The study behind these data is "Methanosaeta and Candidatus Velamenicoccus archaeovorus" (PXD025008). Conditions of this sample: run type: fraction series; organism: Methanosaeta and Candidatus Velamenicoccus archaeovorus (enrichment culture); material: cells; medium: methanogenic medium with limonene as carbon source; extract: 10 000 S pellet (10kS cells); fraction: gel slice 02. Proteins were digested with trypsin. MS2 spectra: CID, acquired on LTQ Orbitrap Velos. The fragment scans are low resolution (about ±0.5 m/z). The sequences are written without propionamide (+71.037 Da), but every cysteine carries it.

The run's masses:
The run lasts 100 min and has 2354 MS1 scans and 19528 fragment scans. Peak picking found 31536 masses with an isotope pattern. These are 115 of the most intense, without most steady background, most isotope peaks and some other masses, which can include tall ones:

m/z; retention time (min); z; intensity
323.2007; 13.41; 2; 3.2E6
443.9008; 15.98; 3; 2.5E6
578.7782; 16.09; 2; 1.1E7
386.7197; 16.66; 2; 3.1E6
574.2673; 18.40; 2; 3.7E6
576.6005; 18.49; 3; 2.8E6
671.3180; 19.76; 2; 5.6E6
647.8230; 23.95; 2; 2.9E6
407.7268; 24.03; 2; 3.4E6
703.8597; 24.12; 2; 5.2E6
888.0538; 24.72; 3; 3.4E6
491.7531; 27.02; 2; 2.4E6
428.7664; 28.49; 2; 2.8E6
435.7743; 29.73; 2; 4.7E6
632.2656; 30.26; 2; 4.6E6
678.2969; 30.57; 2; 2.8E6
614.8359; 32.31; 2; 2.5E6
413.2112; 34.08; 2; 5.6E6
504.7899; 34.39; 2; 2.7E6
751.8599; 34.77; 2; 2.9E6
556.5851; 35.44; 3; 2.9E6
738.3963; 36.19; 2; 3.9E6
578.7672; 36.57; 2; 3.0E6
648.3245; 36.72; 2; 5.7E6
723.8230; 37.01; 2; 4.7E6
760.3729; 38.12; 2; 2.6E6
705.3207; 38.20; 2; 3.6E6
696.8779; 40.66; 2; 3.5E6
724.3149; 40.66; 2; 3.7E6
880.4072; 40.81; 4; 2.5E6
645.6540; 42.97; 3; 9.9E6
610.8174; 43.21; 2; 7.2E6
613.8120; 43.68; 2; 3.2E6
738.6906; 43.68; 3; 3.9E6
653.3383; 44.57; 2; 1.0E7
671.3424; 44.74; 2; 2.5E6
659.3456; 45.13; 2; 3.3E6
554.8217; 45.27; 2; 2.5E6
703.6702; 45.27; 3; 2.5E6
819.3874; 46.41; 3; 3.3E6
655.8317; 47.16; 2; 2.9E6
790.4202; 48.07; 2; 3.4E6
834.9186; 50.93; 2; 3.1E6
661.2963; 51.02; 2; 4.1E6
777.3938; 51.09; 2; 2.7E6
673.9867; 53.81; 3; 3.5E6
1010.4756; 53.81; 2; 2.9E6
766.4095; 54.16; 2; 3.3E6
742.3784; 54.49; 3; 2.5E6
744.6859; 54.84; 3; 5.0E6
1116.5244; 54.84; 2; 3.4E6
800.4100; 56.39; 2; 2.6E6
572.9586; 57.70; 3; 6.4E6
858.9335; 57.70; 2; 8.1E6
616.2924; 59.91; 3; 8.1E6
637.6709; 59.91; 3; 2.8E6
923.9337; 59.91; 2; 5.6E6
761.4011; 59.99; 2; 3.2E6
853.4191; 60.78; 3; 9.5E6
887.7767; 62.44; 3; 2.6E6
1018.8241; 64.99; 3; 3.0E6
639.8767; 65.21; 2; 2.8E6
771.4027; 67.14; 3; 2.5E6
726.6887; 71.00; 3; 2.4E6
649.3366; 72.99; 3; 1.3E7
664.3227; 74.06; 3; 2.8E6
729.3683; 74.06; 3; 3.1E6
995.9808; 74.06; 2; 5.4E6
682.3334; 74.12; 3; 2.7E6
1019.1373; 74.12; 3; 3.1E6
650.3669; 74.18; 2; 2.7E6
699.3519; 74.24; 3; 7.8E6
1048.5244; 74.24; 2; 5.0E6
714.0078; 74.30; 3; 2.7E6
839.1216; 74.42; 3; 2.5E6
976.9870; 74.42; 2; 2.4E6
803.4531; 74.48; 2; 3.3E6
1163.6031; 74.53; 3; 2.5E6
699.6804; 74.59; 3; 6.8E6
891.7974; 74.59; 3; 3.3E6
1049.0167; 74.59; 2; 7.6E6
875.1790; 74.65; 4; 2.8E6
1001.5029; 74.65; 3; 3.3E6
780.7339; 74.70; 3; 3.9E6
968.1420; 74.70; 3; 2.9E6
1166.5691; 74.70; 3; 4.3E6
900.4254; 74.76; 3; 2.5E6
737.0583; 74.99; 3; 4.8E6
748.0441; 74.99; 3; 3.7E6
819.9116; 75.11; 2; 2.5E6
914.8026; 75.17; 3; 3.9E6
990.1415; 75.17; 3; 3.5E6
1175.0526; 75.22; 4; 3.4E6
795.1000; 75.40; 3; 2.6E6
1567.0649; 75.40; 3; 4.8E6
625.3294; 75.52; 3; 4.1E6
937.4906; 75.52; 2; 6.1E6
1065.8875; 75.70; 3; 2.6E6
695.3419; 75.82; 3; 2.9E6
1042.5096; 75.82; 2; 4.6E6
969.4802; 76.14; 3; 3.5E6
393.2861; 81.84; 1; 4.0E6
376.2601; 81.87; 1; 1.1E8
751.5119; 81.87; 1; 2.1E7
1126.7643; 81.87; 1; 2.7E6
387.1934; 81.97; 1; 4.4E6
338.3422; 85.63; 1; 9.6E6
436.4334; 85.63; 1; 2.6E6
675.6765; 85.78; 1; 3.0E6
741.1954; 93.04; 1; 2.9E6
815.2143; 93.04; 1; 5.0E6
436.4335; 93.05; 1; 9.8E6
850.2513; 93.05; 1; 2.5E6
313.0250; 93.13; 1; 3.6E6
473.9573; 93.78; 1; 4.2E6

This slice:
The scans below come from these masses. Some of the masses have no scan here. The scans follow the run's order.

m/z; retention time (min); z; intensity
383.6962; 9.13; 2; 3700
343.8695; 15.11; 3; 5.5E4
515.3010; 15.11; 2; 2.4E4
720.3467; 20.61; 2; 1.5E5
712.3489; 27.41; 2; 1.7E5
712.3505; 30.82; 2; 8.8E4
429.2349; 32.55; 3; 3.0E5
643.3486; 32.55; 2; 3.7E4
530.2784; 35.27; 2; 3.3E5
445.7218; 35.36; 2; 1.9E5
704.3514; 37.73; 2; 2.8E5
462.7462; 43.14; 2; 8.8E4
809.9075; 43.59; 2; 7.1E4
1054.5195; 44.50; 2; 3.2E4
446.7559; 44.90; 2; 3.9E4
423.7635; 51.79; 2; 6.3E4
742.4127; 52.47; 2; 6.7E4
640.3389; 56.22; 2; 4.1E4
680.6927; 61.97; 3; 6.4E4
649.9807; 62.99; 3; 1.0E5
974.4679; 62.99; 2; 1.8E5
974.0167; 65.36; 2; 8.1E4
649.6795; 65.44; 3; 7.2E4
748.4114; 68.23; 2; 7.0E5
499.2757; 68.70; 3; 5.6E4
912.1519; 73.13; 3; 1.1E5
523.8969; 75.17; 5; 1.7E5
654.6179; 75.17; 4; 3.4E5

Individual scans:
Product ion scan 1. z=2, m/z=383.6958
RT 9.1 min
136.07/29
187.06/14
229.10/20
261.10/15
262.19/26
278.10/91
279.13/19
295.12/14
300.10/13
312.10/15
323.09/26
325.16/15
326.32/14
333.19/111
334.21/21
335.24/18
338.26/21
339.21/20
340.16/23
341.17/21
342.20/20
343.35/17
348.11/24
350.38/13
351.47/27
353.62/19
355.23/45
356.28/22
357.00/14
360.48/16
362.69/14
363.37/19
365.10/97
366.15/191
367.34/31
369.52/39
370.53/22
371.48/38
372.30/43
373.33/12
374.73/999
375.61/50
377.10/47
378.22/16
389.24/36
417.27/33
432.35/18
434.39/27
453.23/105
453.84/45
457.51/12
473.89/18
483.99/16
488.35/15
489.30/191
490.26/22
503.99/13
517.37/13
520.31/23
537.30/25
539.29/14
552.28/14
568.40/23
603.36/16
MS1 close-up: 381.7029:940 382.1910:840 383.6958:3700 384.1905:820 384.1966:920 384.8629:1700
Match: YNGVASR
Estimated probability: 95%
Annotation: {"262.19": "y2", "278.10": "b2", "333.19": "y3", "374.73": "prec-H2O^2", "417.27": "b4-NH3", "489.30": "y5", "490.26": "y5 isotope"}

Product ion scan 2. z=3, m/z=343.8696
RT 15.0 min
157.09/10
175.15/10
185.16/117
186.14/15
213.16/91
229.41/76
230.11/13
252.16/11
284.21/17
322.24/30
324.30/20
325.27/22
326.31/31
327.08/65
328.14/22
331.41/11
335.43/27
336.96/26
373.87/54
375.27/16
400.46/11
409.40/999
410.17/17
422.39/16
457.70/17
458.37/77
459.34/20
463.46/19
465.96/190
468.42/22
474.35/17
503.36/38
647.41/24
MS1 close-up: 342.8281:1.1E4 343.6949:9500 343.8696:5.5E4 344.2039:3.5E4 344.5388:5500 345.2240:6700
Match: VLAVGDEAKK
Estimated probability: 90%
Annotation: {"185.16": "a2", "213.16": "b2", "373.87": "y7^2", "409.40": "y8^2", "458.37": "y4-NH3", "459.34": "y4-NH3 isotope", "465.96": "y9^2", "647.41": "y6"}

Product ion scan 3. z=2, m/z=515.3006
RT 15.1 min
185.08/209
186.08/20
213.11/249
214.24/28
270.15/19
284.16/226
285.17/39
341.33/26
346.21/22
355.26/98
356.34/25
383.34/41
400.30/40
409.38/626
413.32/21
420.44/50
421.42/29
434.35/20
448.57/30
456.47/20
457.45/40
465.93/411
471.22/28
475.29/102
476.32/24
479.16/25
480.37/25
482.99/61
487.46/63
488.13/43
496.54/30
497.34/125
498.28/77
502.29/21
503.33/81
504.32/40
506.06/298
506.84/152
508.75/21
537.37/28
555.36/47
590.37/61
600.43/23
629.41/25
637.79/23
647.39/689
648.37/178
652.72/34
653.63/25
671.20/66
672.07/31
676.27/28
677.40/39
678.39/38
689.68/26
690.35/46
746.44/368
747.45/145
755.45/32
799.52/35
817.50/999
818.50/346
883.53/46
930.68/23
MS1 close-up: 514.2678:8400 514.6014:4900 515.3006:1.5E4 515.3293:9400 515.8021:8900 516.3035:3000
Same neutral mass as scan 2, at another charge and at about the same time. The peaks in common include that scan's b2, y6, y8^2 and y9^2.
Match: VLAVGDEAKK
Estimated probability: 99%
Annotation: {"185.08": "a2", "213.11": "b2", "284.16": "b3", "346.21": "y3", "355.26": "a4", "383.34": "b4", "409.38": "y8^2", "465.93": "y9^2", "475.29": "y4", "476.32": "y4 isotope", "506.06": "prec-H2O^2", "537.37": "b6-H2O", "555.36": "b6", "590.37": "y5", "629.41": "y6-H2O", "647.39": "y6", "648.37": "y6 isotope", "746.44": "y7", "747.45": "y7 isotope", "755.45": "b8", "799.52": "y8-H2O", "817.50": "y8", "818.50": "y8 isotope", "883.53": "b9"}

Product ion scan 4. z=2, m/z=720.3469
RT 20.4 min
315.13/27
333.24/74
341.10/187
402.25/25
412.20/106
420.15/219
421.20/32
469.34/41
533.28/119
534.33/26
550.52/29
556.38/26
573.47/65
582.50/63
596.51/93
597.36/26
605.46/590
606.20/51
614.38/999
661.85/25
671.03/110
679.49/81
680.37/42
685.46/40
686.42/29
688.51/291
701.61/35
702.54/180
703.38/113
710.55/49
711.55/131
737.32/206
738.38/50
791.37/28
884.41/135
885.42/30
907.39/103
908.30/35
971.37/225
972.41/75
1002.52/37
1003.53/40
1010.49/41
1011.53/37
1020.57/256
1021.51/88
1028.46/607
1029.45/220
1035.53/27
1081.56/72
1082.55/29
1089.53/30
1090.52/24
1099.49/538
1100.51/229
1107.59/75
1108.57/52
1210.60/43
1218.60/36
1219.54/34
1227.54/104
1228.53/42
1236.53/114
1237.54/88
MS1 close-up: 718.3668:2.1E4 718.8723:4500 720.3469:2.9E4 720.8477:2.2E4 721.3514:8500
Match: VIQAGSM(+15.99)GM(+15.99)ISEGK
Estimated probability: 99%
Annotation: {"315.13": "y3-H2O", "333.24": "y3", "341.10": "b3", "402.25": "y4-H2O", "412.20": "b4", "420.15": "y4", "421.20": "y4 isotope", "469.34": "b5", "533.28": "y5", "534.33": "y5 isotope", "556.38": "b6", "605.46": "y12-H2O^2", "614.38": "y12^2", "671.03": "y13^2", "685.46": "b7-H2O", "703.38": "b7", "711.55": "prec-H2O^2", "737.32": "y7", "738.38": "y7 isotope", "884.41": "y8", "885.42": "y8 isotope", "907.39": "b9", "908.30": "b9 isotope", "971.37": "y9", "972.41": "y9 isotope", "1002.52": "b10-H2O", "1003.53": "b10-NH3", "1010.49": "y10-H2O", "1020.57": "b10", "1021.51": "b10 isotope", "1028.46": "y10", "1029.45": "y10 isotope", "1089.53": "b11-H2O", "1099.49": "y11", "1100.51": "y11 isotope", "1107.59": "b11", "1108.57": "b11 isotope", "1218.60": "b12-H2O", "1227.54": "y12", "1228.53": "y12 isotope", "1236.53": "b12", "1237.54": "b12 isotope"}

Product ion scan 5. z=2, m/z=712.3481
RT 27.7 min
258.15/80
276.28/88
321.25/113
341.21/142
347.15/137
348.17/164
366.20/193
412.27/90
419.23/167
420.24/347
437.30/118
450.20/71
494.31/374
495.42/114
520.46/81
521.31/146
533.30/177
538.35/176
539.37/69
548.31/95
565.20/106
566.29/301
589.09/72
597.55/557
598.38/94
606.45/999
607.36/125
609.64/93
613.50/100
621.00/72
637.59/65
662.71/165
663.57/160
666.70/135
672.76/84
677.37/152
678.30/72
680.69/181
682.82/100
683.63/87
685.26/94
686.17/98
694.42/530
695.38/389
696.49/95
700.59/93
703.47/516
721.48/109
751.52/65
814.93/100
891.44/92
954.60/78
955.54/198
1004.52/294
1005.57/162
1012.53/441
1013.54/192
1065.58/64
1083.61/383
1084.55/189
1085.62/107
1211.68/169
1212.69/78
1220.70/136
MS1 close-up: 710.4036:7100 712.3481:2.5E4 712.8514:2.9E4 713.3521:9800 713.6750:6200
Relative to scan 4, the neutral mass is about 16.00 Da lighter. The peaks in common include scan 4's b3, b4, y4 and y5. Moved by the same mass: scan 4's b9 to 891.44, b10 to 1004.52, b12 to 1220.70, y7 to 721.48, y9 to 955.54.
Match: VIQAGSM(+15.99)GMISEGK
Estimated probability: 98%
Annotation: {"341.21": "b3", "412.27": "b4", "420.24": "y4", "533.30": "y5", "538.35": "b6-H2O", "597.55": "y12-H2O^2", "606.45": "y12^2", "721.48": "y7", "891.44": "b9", "955.54": "y9", "1004.52": "b10", "1005.57": "b10 isotope", "1012.53": "y10", "1013.54": "y10 isotope", "1065.58": "y11-H2O", "1083.61": "y11", "1084.55": "y11 isotope", "1211.68": "y12", "1212.69": "y12 isotope", "1220.70": "b12"}

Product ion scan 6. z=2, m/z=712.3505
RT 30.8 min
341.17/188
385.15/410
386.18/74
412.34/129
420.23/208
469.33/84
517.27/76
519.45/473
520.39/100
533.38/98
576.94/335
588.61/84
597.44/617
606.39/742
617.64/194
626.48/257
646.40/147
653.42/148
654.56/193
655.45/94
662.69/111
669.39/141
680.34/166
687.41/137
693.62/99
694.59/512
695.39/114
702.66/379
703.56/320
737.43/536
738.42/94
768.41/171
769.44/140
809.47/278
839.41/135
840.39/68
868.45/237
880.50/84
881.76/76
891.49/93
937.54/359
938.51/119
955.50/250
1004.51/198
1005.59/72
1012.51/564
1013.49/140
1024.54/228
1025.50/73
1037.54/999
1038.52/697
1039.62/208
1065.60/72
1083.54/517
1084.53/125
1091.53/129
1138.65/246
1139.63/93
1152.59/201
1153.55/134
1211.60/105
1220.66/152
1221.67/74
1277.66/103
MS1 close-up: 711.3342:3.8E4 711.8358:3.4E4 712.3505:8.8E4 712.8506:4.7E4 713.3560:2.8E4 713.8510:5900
The same precursor as scan 5, but 3 min later. A modification may sit on another residue here, which would move the fragments between the two sites. The peaks in common include scan 5's b12, y4, y5, y9, y10, y11, y12 and y12^2.
Match: VIQAGSMGM(+15.99)ISEGK
Estimated probability: 99%
Annotation: {"341.17": "b3", "412.34": "b4", "420.23": "y4", "469.33": "b5", "533.38": "y5", "606.39": "y12^2", "669.39": "b7-H2O", "680.34": "y6", "687.41": "b7", "737.43": "y7", "738.42": "y7 isotope", "868.45": "y8", "891.49": "b9", "955.50": "y9", "1004.51": "b10", "1005.59": "b10 isotope", "1012.51": "y10", "1013.49": "y10 isotope", "1065.60": "y11-H2O", "1083.54": "y11", "1084.53": "y11 isotope", "1091.53": "b11", "1211.60": "y12", "1220.66": "b12", "1221.67": "b12 isotope", "1277.66": "b13"}

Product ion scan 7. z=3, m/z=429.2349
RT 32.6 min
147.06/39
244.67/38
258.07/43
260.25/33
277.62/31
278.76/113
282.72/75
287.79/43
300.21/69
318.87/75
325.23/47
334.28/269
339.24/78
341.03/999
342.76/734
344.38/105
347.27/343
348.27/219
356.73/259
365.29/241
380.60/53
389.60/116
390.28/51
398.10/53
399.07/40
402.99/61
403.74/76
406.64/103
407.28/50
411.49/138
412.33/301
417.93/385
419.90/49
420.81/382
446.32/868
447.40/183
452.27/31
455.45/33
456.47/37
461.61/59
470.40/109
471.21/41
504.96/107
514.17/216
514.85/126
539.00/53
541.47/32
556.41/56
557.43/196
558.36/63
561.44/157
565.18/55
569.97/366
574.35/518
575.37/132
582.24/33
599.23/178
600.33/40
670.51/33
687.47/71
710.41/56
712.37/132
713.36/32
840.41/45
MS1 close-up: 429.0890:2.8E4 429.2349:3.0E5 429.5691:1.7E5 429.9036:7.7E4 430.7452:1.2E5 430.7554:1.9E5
Match: FGHEQLQVSIK
Estimated probability: 99%
Annotation: {"147.06": "y1", "260.25": "y2", "278.76": "y5-H2O^2", "287.79": "y5^2", "300.21": "b5^2", "344.38": "y6^2", "347.27": "y3", "356.73": "b6^2", "420.81": "b7^2", "446.32": "y4", "447.40": "y4 isotope", "470.40": "b8^2", "504.96": "b9-H2O^2", "514.17": "b9^2", "541.47": "y9^2", "556.41": "y5-H2O", "561.44": "b10-H2O^2 or y10-NH3^2", "569.97": "y10^2", "574.35": "y5", "575.37": "y5 isotope", "582.24": "b5-NH3", "599.23": "b5", "600.33": "b5 isotope", "687.47": "y6", "712.37": "b6", "713.36": "b6 isotope", "840.41": "b7"}

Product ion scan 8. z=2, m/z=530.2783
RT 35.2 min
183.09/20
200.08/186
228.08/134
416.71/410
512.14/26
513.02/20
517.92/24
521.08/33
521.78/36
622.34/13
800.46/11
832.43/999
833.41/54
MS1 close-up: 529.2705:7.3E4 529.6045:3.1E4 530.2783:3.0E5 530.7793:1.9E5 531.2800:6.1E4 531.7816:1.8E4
Match: NIPLADASMK
Estimated probability: 60%
Annotation: {"200.08": "a2", "228.08": "b2", "416.71": "y8^2", "521.08": "prec-H2O^2", "622.34": "y6", "832.43": "y8", "833.41": "y8 isotope"}

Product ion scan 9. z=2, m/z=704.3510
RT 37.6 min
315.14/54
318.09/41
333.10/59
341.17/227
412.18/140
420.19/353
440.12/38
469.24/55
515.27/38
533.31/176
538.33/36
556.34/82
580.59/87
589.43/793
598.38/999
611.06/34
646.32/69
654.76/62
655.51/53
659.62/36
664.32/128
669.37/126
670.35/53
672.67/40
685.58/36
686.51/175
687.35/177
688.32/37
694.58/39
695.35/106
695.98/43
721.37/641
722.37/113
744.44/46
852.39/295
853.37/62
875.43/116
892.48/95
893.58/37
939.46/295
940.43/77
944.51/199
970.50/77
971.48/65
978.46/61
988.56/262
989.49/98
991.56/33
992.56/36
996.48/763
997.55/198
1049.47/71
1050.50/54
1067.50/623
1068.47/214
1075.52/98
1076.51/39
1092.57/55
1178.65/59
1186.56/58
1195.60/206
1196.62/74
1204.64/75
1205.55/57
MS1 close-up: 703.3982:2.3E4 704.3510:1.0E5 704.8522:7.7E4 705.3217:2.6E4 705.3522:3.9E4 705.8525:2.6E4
Compared with scan 5, the neutral mass is about 15.99 Da lighter. The peaks in common include that scan's b3, b4, y4, y5 and y7. Moved by the same mass: scan 5's b9 to 875.43, b10 to 988.56, b12 to 1204.64, y9 to 939.46, y10 to 996.48.
Match: VIQAGSMGMISEGK
Estimated probability: 99%
Annotation: {"315.14": "y3-H2O", "333.10": "y3", "341.17": "b3", "412.18": "b4", "420.19": "y4", "469.24": "b5", "515.27": "y5-H2O", "533.31": "y5", "538.33": "b6-H2O", "556.34": "b6", "589.43": "y12-H2O^2", "598.38": "y12^2", "646.32": "y6-H2O", "664.32": "y6", "669.37": "b7-H2O", "687.35": "b7", "688.32": "b7 isotope", "695.35": "prec-H2O^2", "721.37": "y7", "722.37": "y7 isotope", "744.44": "b8", "852.39": "y8", "853.37": "y8 isotope", "875.43": "b9", "939.46": "y9", "940.43": "y9 isotope", "970.50": "b10-H2O", "978.46": "y10-H2O", "988.56": "b10", "989.49": "b10 isotope", "996.48": "y10", "997.55": "y10 isotope", "1049.47": "y11-H2O", "1067.50": "y11", "1068.47": "y11 isotope", "1075.52": "b11", "1076.51": "b11 isotope", "1186.56": "b12-H2O", "1195.60": "y12", "1196.62": "y12 isotope", "1204.64": "b12", "1205.55": "b12 isotope"}

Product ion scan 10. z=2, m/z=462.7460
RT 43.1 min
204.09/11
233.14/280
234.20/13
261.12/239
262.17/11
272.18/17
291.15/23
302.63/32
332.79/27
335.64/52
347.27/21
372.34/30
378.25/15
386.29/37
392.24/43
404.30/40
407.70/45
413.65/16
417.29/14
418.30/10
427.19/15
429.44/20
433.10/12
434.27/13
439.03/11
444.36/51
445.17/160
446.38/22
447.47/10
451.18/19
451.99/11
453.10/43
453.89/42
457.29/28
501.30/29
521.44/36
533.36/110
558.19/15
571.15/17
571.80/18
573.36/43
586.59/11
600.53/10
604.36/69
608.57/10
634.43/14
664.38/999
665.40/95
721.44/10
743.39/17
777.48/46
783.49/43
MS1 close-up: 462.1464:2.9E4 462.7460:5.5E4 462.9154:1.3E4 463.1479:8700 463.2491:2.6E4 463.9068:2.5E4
Match: FLMEISGK
Estimated probability: 99%
Annotation: {"233.14": "a2", "261.12": "b2", "291.15": "y3", "332.79": "y6^2", "386.29": "y4-H2O", "392.24": "b3", "404.30": "y4", "533.36": "y5", "664.38": "y6", "665.40": "y6 isotope", "777.48": "y7"}

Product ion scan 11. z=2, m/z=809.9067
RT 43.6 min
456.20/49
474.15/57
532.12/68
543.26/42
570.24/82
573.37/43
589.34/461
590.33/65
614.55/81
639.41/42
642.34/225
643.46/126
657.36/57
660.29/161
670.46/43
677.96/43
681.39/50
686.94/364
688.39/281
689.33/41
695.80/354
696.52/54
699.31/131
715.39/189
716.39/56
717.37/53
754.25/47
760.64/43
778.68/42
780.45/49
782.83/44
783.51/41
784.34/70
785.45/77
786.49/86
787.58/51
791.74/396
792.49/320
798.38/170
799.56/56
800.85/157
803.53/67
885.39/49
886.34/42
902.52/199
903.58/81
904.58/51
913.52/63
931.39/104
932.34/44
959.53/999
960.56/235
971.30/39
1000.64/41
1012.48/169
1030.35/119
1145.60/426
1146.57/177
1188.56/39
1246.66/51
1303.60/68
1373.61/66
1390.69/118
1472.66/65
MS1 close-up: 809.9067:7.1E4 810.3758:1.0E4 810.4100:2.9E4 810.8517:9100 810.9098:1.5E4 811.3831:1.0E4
Match: VESGTWGVDVGTNAVK
Estimated probability: 99%
Annotation: {"456.20": "b5-H2O", "474.15": "b5", "573.37": "y11^2", "589.34": "y6", "590.33": "y6 isotope", "642.34": "b6-H2O", "643.46": "b6-H2O isotope", "660.29": "b6", "670.46": "y7-H2O", "686.94": "y14-H2O^2", "688.39": "y7", "695.80": "y14^2", "699.31": "b7-H2O", "785.45": "y8-H2O", "798.38": "b8-H2O", "799.56": "b8-H2O isotope", "800.85": "prec-H2O^2", "803.53": "y8", "885.39": "y9-NH3", "902.52": "y9", "903.58": "y9 isotope", "913.52": "b9-H2O", "931.39": "b9", "932.34": "b9 isotope", "959.53": "y10", "960.56": "y10 isotope", "1012.48": "b10-H2O", "1030.35": "b10", "1145.60": "y11", "1146.57": "y11 isotope", "1188.56": "b12", "1246.66": "y12", "1303.60": "y13", "1373.61": "b14", "1390.69": "y14", "1472.66": "b15"}

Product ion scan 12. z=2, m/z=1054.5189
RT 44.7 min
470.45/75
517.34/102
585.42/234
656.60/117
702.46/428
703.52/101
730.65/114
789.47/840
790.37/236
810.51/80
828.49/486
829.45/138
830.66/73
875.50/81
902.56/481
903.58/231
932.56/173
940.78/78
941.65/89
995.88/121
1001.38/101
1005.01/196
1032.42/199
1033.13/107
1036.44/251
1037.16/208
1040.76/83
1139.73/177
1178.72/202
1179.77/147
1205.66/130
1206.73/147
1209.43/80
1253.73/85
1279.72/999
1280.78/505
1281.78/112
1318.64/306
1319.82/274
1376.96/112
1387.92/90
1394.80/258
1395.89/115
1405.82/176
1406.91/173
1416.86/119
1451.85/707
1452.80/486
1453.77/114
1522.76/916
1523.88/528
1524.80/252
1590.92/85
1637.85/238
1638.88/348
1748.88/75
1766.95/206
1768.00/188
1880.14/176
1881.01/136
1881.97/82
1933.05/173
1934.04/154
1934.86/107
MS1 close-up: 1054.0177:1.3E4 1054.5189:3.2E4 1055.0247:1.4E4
Match: VKIEDAGDTEFLSGQQVDR as its M+1 isotope
Estimated probability: 99%
Annotation: {"470.45": "b4", "517.34": "y4", "585.42": "b5", "656.60": "b6", "702.46": "y6", "703.52": "y6 isotope", "789.47": "y7", "790.37": "y7 isotope", "810.51": "b8-H2O", "828.49": "b8", "829.45": "b8 isotope", "902.56": "y8", "903.58": "y8 isotope", "940.78": "y17^2", "1178.72": "y10", "1179.77": "y10 isotope", "1205.66": "b11", "1279.72": "y11", "1280.78": "y11 isotope", "1318.64": "b12", "1319.82": "b12 isotope", "1394.80": "y12", "1395.89": "y12 isotope", "1405.82": "b13", "1406.91": "b13 isotope", "1451.85": "y13", "1452.80": "y13 isotope", "1522.76": "y14", "1523.88": "y14 isotope", "1590.92": "b15", "1637.85": "y15", "1748.88": "y16-H2O", "1766.95": "y16", "1768.00": "y16 isotope", "1933.05": "b18", "1934.04": "b18 isotope"}

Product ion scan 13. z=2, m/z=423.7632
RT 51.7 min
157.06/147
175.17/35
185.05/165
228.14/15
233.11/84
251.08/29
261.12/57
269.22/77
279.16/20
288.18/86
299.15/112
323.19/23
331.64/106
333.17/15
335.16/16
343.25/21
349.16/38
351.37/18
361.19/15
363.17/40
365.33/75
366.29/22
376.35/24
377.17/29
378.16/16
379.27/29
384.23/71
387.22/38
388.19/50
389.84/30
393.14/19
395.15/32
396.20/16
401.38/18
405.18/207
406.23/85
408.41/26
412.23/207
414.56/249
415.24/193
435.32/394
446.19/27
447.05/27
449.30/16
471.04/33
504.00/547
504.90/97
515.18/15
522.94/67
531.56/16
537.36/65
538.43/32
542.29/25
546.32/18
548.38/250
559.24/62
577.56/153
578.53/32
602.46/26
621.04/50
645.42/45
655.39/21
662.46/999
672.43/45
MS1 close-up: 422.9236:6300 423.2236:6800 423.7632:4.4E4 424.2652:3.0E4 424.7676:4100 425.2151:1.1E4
Match: ALNLFLR
Estimated probability: 99%
Annotation: {"157.06": "a2 or y1-H2O", "175.17": "y1", "185.05": "b2", "288.18": "y2", "299.15": "b3", "331.64": "y5^2", "395.15": "b4-NH3", "412.23": "b4", "414.56": "prec-H2O^2", "435.32": "y3", "542.29": "b5-NH3", "548.38": "y4", "559.24": "b5", "645.42": "y5-NH3", "655.39": "b6-NH3", "662.46": "y5", "672.43": "b6"}

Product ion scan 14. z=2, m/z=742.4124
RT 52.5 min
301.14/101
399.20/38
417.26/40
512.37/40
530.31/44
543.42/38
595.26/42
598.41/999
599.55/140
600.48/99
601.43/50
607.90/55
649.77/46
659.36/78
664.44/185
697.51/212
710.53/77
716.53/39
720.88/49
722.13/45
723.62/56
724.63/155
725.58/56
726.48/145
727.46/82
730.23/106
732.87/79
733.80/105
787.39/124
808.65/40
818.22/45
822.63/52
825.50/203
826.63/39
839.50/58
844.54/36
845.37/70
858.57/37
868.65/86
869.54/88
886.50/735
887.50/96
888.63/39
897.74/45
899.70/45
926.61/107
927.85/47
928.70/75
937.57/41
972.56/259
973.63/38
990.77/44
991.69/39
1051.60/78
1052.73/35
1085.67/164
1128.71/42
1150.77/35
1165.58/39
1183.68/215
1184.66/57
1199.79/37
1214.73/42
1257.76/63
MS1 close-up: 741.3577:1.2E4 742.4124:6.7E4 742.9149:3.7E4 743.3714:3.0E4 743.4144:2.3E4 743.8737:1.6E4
Match: GVLELM(+15.99)QVPSIGPK
Estimated probability: 99%
Annotation: {"301.14": "y3", "399.20": "b4", "512.37": "b5", "543.42": "y10^2", "598.41": "y6", "599.55": "y6 isotope", "607.90": "y11^2", "659.36": "b6", "664.44": "y12^2", "697.51": "y7", "787.39": "b7", "825.50": "y8", "826.63": "y8 isotope", "869.54": "b8-NH3", "886.50": "b8", "887.50": "b8 isotope", "972.56": "y9", "973.63": "y9 isotope", "1085.67": "y10", "1165.58": "b11-H2O", "1183.68": "b11", "1184.66": "b11 isotope", "1214.73": "y11"}

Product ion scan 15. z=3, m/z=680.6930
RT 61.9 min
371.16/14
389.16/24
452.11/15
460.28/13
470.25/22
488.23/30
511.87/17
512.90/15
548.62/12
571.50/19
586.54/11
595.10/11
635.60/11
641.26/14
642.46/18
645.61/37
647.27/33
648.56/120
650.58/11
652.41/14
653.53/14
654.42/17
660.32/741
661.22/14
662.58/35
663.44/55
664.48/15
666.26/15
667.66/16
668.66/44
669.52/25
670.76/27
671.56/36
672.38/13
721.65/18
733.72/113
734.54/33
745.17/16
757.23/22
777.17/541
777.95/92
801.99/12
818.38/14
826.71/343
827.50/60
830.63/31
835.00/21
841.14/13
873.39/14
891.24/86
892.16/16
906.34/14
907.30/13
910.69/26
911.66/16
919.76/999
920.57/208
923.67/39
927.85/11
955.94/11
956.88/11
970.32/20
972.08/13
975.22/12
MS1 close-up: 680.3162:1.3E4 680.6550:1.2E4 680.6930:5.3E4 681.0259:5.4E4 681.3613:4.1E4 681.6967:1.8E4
Match: TTGEVSLPINASFDKVFSK
Estimated probability: 90%
Annotation: {"389.16": "b4", "470.25": "b5-H2O", "488.23": "b5", "660.32": "a7", "733.72": "y13^2", "777.17": "y14^2", "826.71": "y15^2", "830.63": "b16^2", "891.24": "y16^2", "919.76": "y17^2"}

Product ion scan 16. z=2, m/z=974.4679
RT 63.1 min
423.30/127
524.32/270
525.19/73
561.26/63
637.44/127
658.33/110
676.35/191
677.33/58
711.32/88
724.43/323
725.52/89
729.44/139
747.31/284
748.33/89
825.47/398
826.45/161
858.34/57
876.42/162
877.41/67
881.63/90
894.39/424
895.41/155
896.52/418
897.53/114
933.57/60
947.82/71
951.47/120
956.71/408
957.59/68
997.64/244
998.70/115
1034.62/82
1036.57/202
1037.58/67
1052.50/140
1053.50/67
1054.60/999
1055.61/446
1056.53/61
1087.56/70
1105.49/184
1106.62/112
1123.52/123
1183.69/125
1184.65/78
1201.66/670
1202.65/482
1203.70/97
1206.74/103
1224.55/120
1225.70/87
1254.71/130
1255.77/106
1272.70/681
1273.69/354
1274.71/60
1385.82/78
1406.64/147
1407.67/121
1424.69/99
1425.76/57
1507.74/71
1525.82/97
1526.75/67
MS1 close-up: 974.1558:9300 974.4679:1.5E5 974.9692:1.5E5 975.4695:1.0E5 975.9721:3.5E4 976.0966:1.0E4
Match: DASSSDIAFGTATSLTFTR
Estimated probability: 99%
Annotation: {"423.30": "y3", "524.32": "y4", "525.19": "y4 isotope", "637.44": "y5", "658.33": "b7-H2O", "676.35": "b7", "677.33": "b7 isotope", "724.43": "y6", "725.52": "y6 isotope", "729.44": "b8-H2O", "747.31": "b8", "748.33": "b8 isotope", "825.47": "y7", "826.45": "y7 isotope", "876.42": "b9-H2O", "881.63": "y17^2", "894.39": "b9", "895.41": "b9 isotope", "896.52": "y8", "897.53": "y8 isotope", "933.57": "b10-H2O", "951.47": "b10", "997.64": "y9", "998.70": "y9 isotope", "1036.57": "y10-H2O", "1052.50": "b11", "1053.50": "b11 isotope", "1054.60": "y10", "1055.61": "y10 isotope", "1105.49": "b12-H2O", "1106.62": "b12-H2O isotope", "1123.52": "b12", "1183.69": "y11-H2O", "1201.66": "y11", "1202.65": "y11 isotope", "1224.55": "b13", "1225.70": "b13 isotope", "1254.71": "y12-H2O", "1255.77": "y12-H2O isotope", "1272.70": "y12", "1273.69": "y12 isotope", "1385.82": "y13", "1406.64": "b15-H2O", "1407.67": "b15-H2O isotope", "1424.69": "b15", "1425.76": "b15 isotope", "1507.74": "b16-H2O", "1525.82": "b16", "1526.75": "b16 isotope"}

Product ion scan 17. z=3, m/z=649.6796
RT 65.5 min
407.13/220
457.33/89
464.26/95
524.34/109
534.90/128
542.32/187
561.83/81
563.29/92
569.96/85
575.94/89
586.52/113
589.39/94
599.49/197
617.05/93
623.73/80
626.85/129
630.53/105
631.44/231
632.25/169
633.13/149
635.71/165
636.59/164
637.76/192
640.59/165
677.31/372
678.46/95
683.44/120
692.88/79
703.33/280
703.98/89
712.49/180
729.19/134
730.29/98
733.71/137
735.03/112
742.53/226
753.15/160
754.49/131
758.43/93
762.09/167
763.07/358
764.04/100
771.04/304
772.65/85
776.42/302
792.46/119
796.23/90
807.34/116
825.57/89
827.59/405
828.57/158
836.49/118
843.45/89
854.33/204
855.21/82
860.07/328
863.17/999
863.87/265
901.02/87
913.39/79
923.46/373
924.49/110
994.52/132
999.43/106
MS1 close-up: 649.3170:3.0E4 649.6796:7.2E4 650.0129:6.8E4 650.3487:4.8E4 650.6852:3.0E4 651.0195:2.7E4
Match: VETIVPSVGAAFVNVGMEK
Estimated probability: 99%
Annotation: {"407.13": "y3", "464.26": "y4", "524.34": "b5-H2O or y10-H2O^2", "542.32": "b5", "561.83": "y11^2", "563.29": "y5", "586.52": "b12^2", "677.31": "y6", "678.46": "y6 isotope", "692.88": "b14^2", "703.33": "y14^2", "742.53": "b15^2", "753.15": "y15^2", "758.43": "y7-H2O", "771.04": "b16^2", "776.42": "y7", "827.59": "b17-H2O^2", "836.49": "b17^2", "860.07": "y17^2", "901.02": "b18^2", "923.46": "y8", "994.52": "y9"}

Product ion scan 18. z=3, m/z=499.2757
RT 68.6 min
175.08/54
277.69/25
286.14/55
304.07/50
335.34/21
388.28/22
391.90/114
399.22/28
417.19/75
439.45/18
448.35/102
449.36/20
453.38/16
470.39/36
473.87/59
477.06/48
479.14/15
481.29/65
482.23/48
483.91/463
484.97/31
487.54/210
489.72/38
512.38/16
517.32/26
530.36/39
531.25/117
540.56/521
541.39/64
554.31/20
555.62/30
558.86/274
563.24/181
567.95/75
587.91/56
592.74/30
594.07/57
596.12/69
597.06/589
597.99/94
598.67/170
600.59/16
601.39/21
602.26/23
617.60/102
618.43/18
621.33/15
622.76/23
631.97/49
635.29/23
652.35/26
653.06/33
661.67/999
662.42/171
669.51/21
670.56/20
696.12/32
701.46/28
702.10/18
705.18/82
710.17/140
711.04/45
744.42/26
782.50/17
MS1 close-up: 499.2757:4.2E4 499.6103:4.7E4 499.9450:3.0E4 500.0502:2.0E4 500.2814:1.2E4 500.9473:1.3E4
Match: SSELLAILDHIER
Estimated probability: 99%
Annotation: {"391.90": "y6^2", "448.35": "y7^2", "483.91": "y8^2", "530.36": "b5", "531.25": "b10-H2O^2 or y9-H2O^2", "540.56": "y9^2 or b10^2", "554.31": "y4", "597.06": "y10^2 or b11^2", "601.39": "b6", "661.67": "y11^2 or b12^2", "705.18": "y12^2", "782.50": "y6"}

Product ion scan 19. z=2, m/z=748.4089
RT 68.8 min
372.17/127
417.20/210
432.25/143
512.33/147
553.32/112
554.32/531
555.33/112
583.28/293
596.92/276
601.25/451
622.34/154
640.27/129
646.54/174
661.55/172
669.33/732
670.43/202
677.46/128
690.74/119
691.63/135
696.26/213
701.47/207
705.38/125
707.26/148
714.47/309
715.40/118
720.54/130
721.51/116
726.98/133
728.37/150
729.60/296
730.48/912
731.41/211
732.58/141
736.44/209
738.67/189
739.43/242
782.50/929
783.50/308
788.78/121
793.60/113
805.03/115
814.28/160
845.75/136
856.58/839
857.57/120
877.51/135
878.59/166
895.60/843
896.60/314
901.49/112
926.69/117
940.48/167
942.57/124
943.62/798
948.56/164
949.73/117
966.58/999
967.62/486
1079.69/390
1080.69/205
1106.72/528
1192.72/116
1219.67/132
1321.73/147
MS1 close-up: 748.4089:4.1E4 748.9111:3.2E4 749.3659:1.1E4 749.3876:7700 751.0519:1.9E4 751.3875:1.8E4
The same neutral mass as scan 18, in a different charge state and at about the same time. The peaks in common include that scan's b6, y4 and y6.
Match: SSELLAILDHIER
Estimated probability: 99%
Annotation: {"417.20": "b4 or y3", "512.33": "b5-H2O", "554.32": "y4", "555.33": "y4 isotope", "583.28": "b6-H2O", "596.92": "y10^2 or b11^2", "601.25": "b6", "661.55": "y11^2 or b12^2", "669.33": "y5", "670.43": "y5 isotope", "714.47": "b7", "715.40": "b7 isotope", "739.43": "prec-H2O^2", "782.50": "y6", "783.50": "y6 isotope", "877.51": "y7-H2O", "895.60": "y7", "896.60": "y7 isotope", "942.57": "b9", "948.56": "y8-H2O", "949.73": "y8-H2O isotope", "966.58": "y8", "967.62": "y8 isotope", "1079.69": "y9", "1080.69": "y9 isotope", "1192.72": "y10 or b11", "1321.73": "b12 or y11"}

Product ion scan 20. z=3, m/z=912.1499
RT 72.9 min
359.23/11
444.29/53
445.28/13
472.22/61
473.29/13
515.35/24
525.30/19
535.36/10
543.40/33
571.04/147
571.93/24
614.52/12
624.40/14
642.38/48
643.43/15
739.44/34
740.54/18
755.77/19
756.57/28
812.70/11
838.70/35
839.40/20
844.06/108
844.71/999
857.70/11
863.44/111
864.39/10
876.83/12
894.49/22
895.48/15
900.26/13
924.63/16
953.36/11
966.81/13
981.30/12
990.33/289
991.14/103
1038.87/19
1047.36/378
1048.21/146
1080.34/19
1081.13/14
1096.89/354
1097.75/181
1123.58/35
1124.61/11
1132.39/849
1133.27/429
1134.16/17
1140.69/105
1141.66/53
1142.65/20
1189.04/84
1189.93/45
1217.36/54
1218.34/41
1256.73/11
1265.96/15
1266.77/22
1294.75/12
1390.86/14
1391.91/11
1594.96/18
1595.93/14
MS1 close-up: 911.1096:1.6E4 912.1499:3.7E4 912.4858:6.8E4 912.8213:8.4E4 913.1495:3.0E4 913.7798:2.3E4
Match: FGPGIAVNPEELAALDPAGVREELAAK
Estimated probability: 90%
Annotation: {"444.29": "a5", "472.22": "b5", "473.29": "b5 isotope", "515.35": "a6", "543.40": "b6", "571.04": "y11^2", "739.44": "b8-NH3", "740.54": "b8-NH3 isotope", "756.57": "b8", "844.06": "y25^3", "863.44": "y26^3", "990.33": "y19^2", "1047.36": "y20^2", "1096.89": "y21^2", "1132.39": "y22^2", "1140.69": "y11", "1141.66": "y11 isotope", "1189.04": "y23^2", "1217.36": "y24^2"}

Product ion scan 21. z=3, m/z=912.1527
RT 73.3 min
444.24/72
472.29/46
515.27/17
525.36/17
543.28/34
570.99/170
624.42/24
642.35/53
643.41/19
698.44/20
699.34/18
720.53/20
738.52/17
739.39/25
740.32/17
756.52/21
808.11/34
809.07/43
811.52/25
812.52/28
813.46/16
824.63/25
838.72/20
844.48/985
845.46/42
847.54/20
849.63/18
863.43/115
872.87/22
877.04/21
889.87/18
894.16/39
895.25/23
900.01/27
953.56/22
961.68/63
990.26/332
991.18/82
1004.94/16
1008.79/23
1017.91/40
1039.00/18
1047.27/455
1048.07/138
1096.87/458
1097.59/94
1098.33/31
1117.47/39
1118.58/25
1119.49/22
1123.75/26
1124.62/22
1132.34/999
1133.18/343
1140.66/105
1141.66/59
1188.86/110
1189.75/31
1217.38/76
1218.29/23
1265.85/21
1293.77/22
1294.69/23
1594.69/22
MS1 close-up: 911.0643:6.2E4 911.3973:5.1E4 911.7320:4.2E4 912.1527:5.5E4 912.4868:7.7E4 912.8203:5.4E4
The same precursor as scan 20 and at about the same time. Recurring here: scan 20's y19^2, y20^2, y21^2, y22^2, y23^2, y24^2, y25^3 and y26^3.
Match: FGPGIAVNPEELAALDPAGVREELAAK
Estimated probability: 99%
Annotation: {"472.29": "b5", "543.28": "b6", "570.99": "y11^2", "624.42": "b7-H2O", "739.39": "b8-NH3", "812.52": "y16^2", "844.48": "y25^3", "863.43": "y26^3", "877.04": "y17^2", "990.26": "y19^2", "1047.27": "y20^2", "1096.87": "y21^2", "1132.34": "y22^2", "1140.66": "y11", "1141.66": "y11 isotope", "1188.86": "y23^2", "1217.38": "y24^2", "1265.85": "y25^2", "1594.69": "b16"}

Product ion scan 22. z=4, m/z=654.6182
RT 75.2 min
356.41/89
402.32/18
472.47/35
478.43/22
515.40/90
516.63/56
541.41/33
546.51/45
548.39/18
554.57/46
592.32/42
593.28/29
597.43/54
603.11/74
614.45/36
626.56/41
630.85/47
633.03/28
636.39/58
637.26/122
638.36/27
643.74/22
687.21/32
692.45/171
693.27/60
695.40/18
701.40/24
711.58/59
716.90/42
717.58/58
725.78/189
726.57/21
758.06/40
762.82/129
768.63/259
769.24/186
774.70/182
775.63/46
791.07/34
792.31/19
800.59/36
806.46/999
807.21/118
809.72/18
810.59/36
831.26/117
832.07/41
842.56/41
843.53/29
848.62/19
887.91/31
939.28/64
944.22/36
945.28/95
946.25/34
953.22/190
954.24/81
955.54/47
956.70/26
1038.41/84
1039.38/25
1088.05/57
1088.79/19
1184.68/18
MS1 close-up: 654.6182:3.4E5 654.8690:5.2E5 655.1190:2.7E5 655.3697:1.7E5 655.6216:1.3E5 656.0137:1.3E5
Match: AKIEVWDILDEVIKDHPVLLNR
Estimated probability: 99%
Annotation: {"356.41": "y6^2", "402.32": "y3", "515.40": "y4", "541.41": "b5", "614.45": "y5", "692.45": "y17^3", "711.58": "y6", "716.90": "y12^2", "725.78": "y18^3", "768.63": "y19^3", "774.70": "y13^2", "806.46": "y20^3", "831.26": "y14^2", "842.56": "b7", "945.28": "y16^2", "953.22": "b16^2", "955.54": "b8", "956.70": "b8 isotope", "1038.41": "y17^2"}

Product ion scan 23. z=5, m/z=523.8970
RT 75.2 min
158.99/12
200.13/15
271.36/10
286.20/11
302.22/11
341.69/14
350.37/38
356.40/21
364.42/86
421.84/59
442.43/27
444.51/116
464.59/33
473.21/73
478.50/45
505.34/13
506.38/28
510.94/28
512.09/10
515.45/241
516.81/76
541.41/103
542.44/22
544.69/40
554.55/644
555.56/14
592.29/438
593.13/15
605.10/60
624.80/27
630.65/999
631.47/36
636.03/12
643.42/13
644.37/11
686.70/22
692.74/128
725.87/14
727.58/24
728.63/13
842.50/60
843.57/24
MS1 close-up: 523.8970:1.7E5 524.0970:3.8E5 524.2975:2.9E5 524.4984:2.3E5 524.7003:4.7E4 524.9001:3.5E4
Same neutral mass as scan 22, at another charge and at about the same time. The peaks in common include scan 22's b5, b7, y4, y6^2 and y17^3.
Match: AKIEVWDILDEVIKDHPVLLNR
Estimated probability: 90%
Annotation: {"356.40": "y6^2", "364.42": "b6^2", "421.84": "b7^2", "442.43": "b4", "515.45": "y4", "541.41": "b5", "542.44": "b5 isotope", "554.55": "y14^3", "592.29": "y15^3 or b10^2", "630.65": "y16^3", "692.74": "y17^3", "727.58": "b6", "728.63": "b6 isotope", "842.50": "b7", "843.57": "b7 isotope"}

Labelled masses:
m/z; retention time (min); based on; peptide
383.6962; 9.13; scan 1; YNGVASR
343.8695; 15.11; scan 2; VLAVGDEAKK
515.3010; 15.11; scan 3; VLAVGDEAKK
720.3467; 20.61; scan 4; VIQAGSM(+15.99)GM(+15.99)ISEGK
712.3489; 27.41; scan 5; VIQAGSM(+15.99)GMISEGK
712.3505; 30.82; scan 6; VIQAGSMGM(+15.99)ISEGK
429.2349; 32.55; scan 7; FGHEQLQVSIK
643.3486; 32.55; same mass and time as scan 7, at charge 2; FGHEQLQVSIK
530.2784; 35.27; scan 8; NIPLADASMK (uncertain)
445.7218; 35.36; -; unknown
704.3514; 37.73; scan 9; VIQAGSMGMISEGK
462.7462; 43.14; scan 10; FLMEISGK
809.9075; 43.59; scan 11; VESGTWGVDVGTNAVK
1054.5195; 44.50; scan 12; VKIEDAGDTEFLSGQQVDR as its M+1 isotope
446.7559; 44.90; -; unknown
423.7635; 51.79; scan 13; ALNLFLR
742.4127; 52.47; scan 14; GVLELM(+15.99)QVPSIGPK
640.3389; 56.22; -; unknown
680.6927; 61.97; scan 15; TTGEVSLPINASFDKVFSK
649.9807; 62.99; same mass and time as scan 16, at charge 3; DASSSDIAFGTATSLTFTR
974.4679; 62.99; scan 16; DASSSDIAFGTATSLTFTR
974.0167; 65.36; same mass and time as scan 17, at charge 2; VETIVPSVGAAFVNVGMEK
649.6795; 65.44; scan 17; VETIVPSVGAAFVNVGMEK
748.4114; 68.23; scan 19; SSELLAILDHIER
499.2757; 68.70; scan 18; SSELLAILDHIER
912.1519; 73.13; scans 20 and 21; FGPGIAVNPEELAALDPAGVREELAAK
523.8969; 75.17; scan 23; AKIEVWDILDEVIKDHPVLLNR
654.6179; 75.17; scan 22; AKIEVWDILDEVIKDHPVLLNR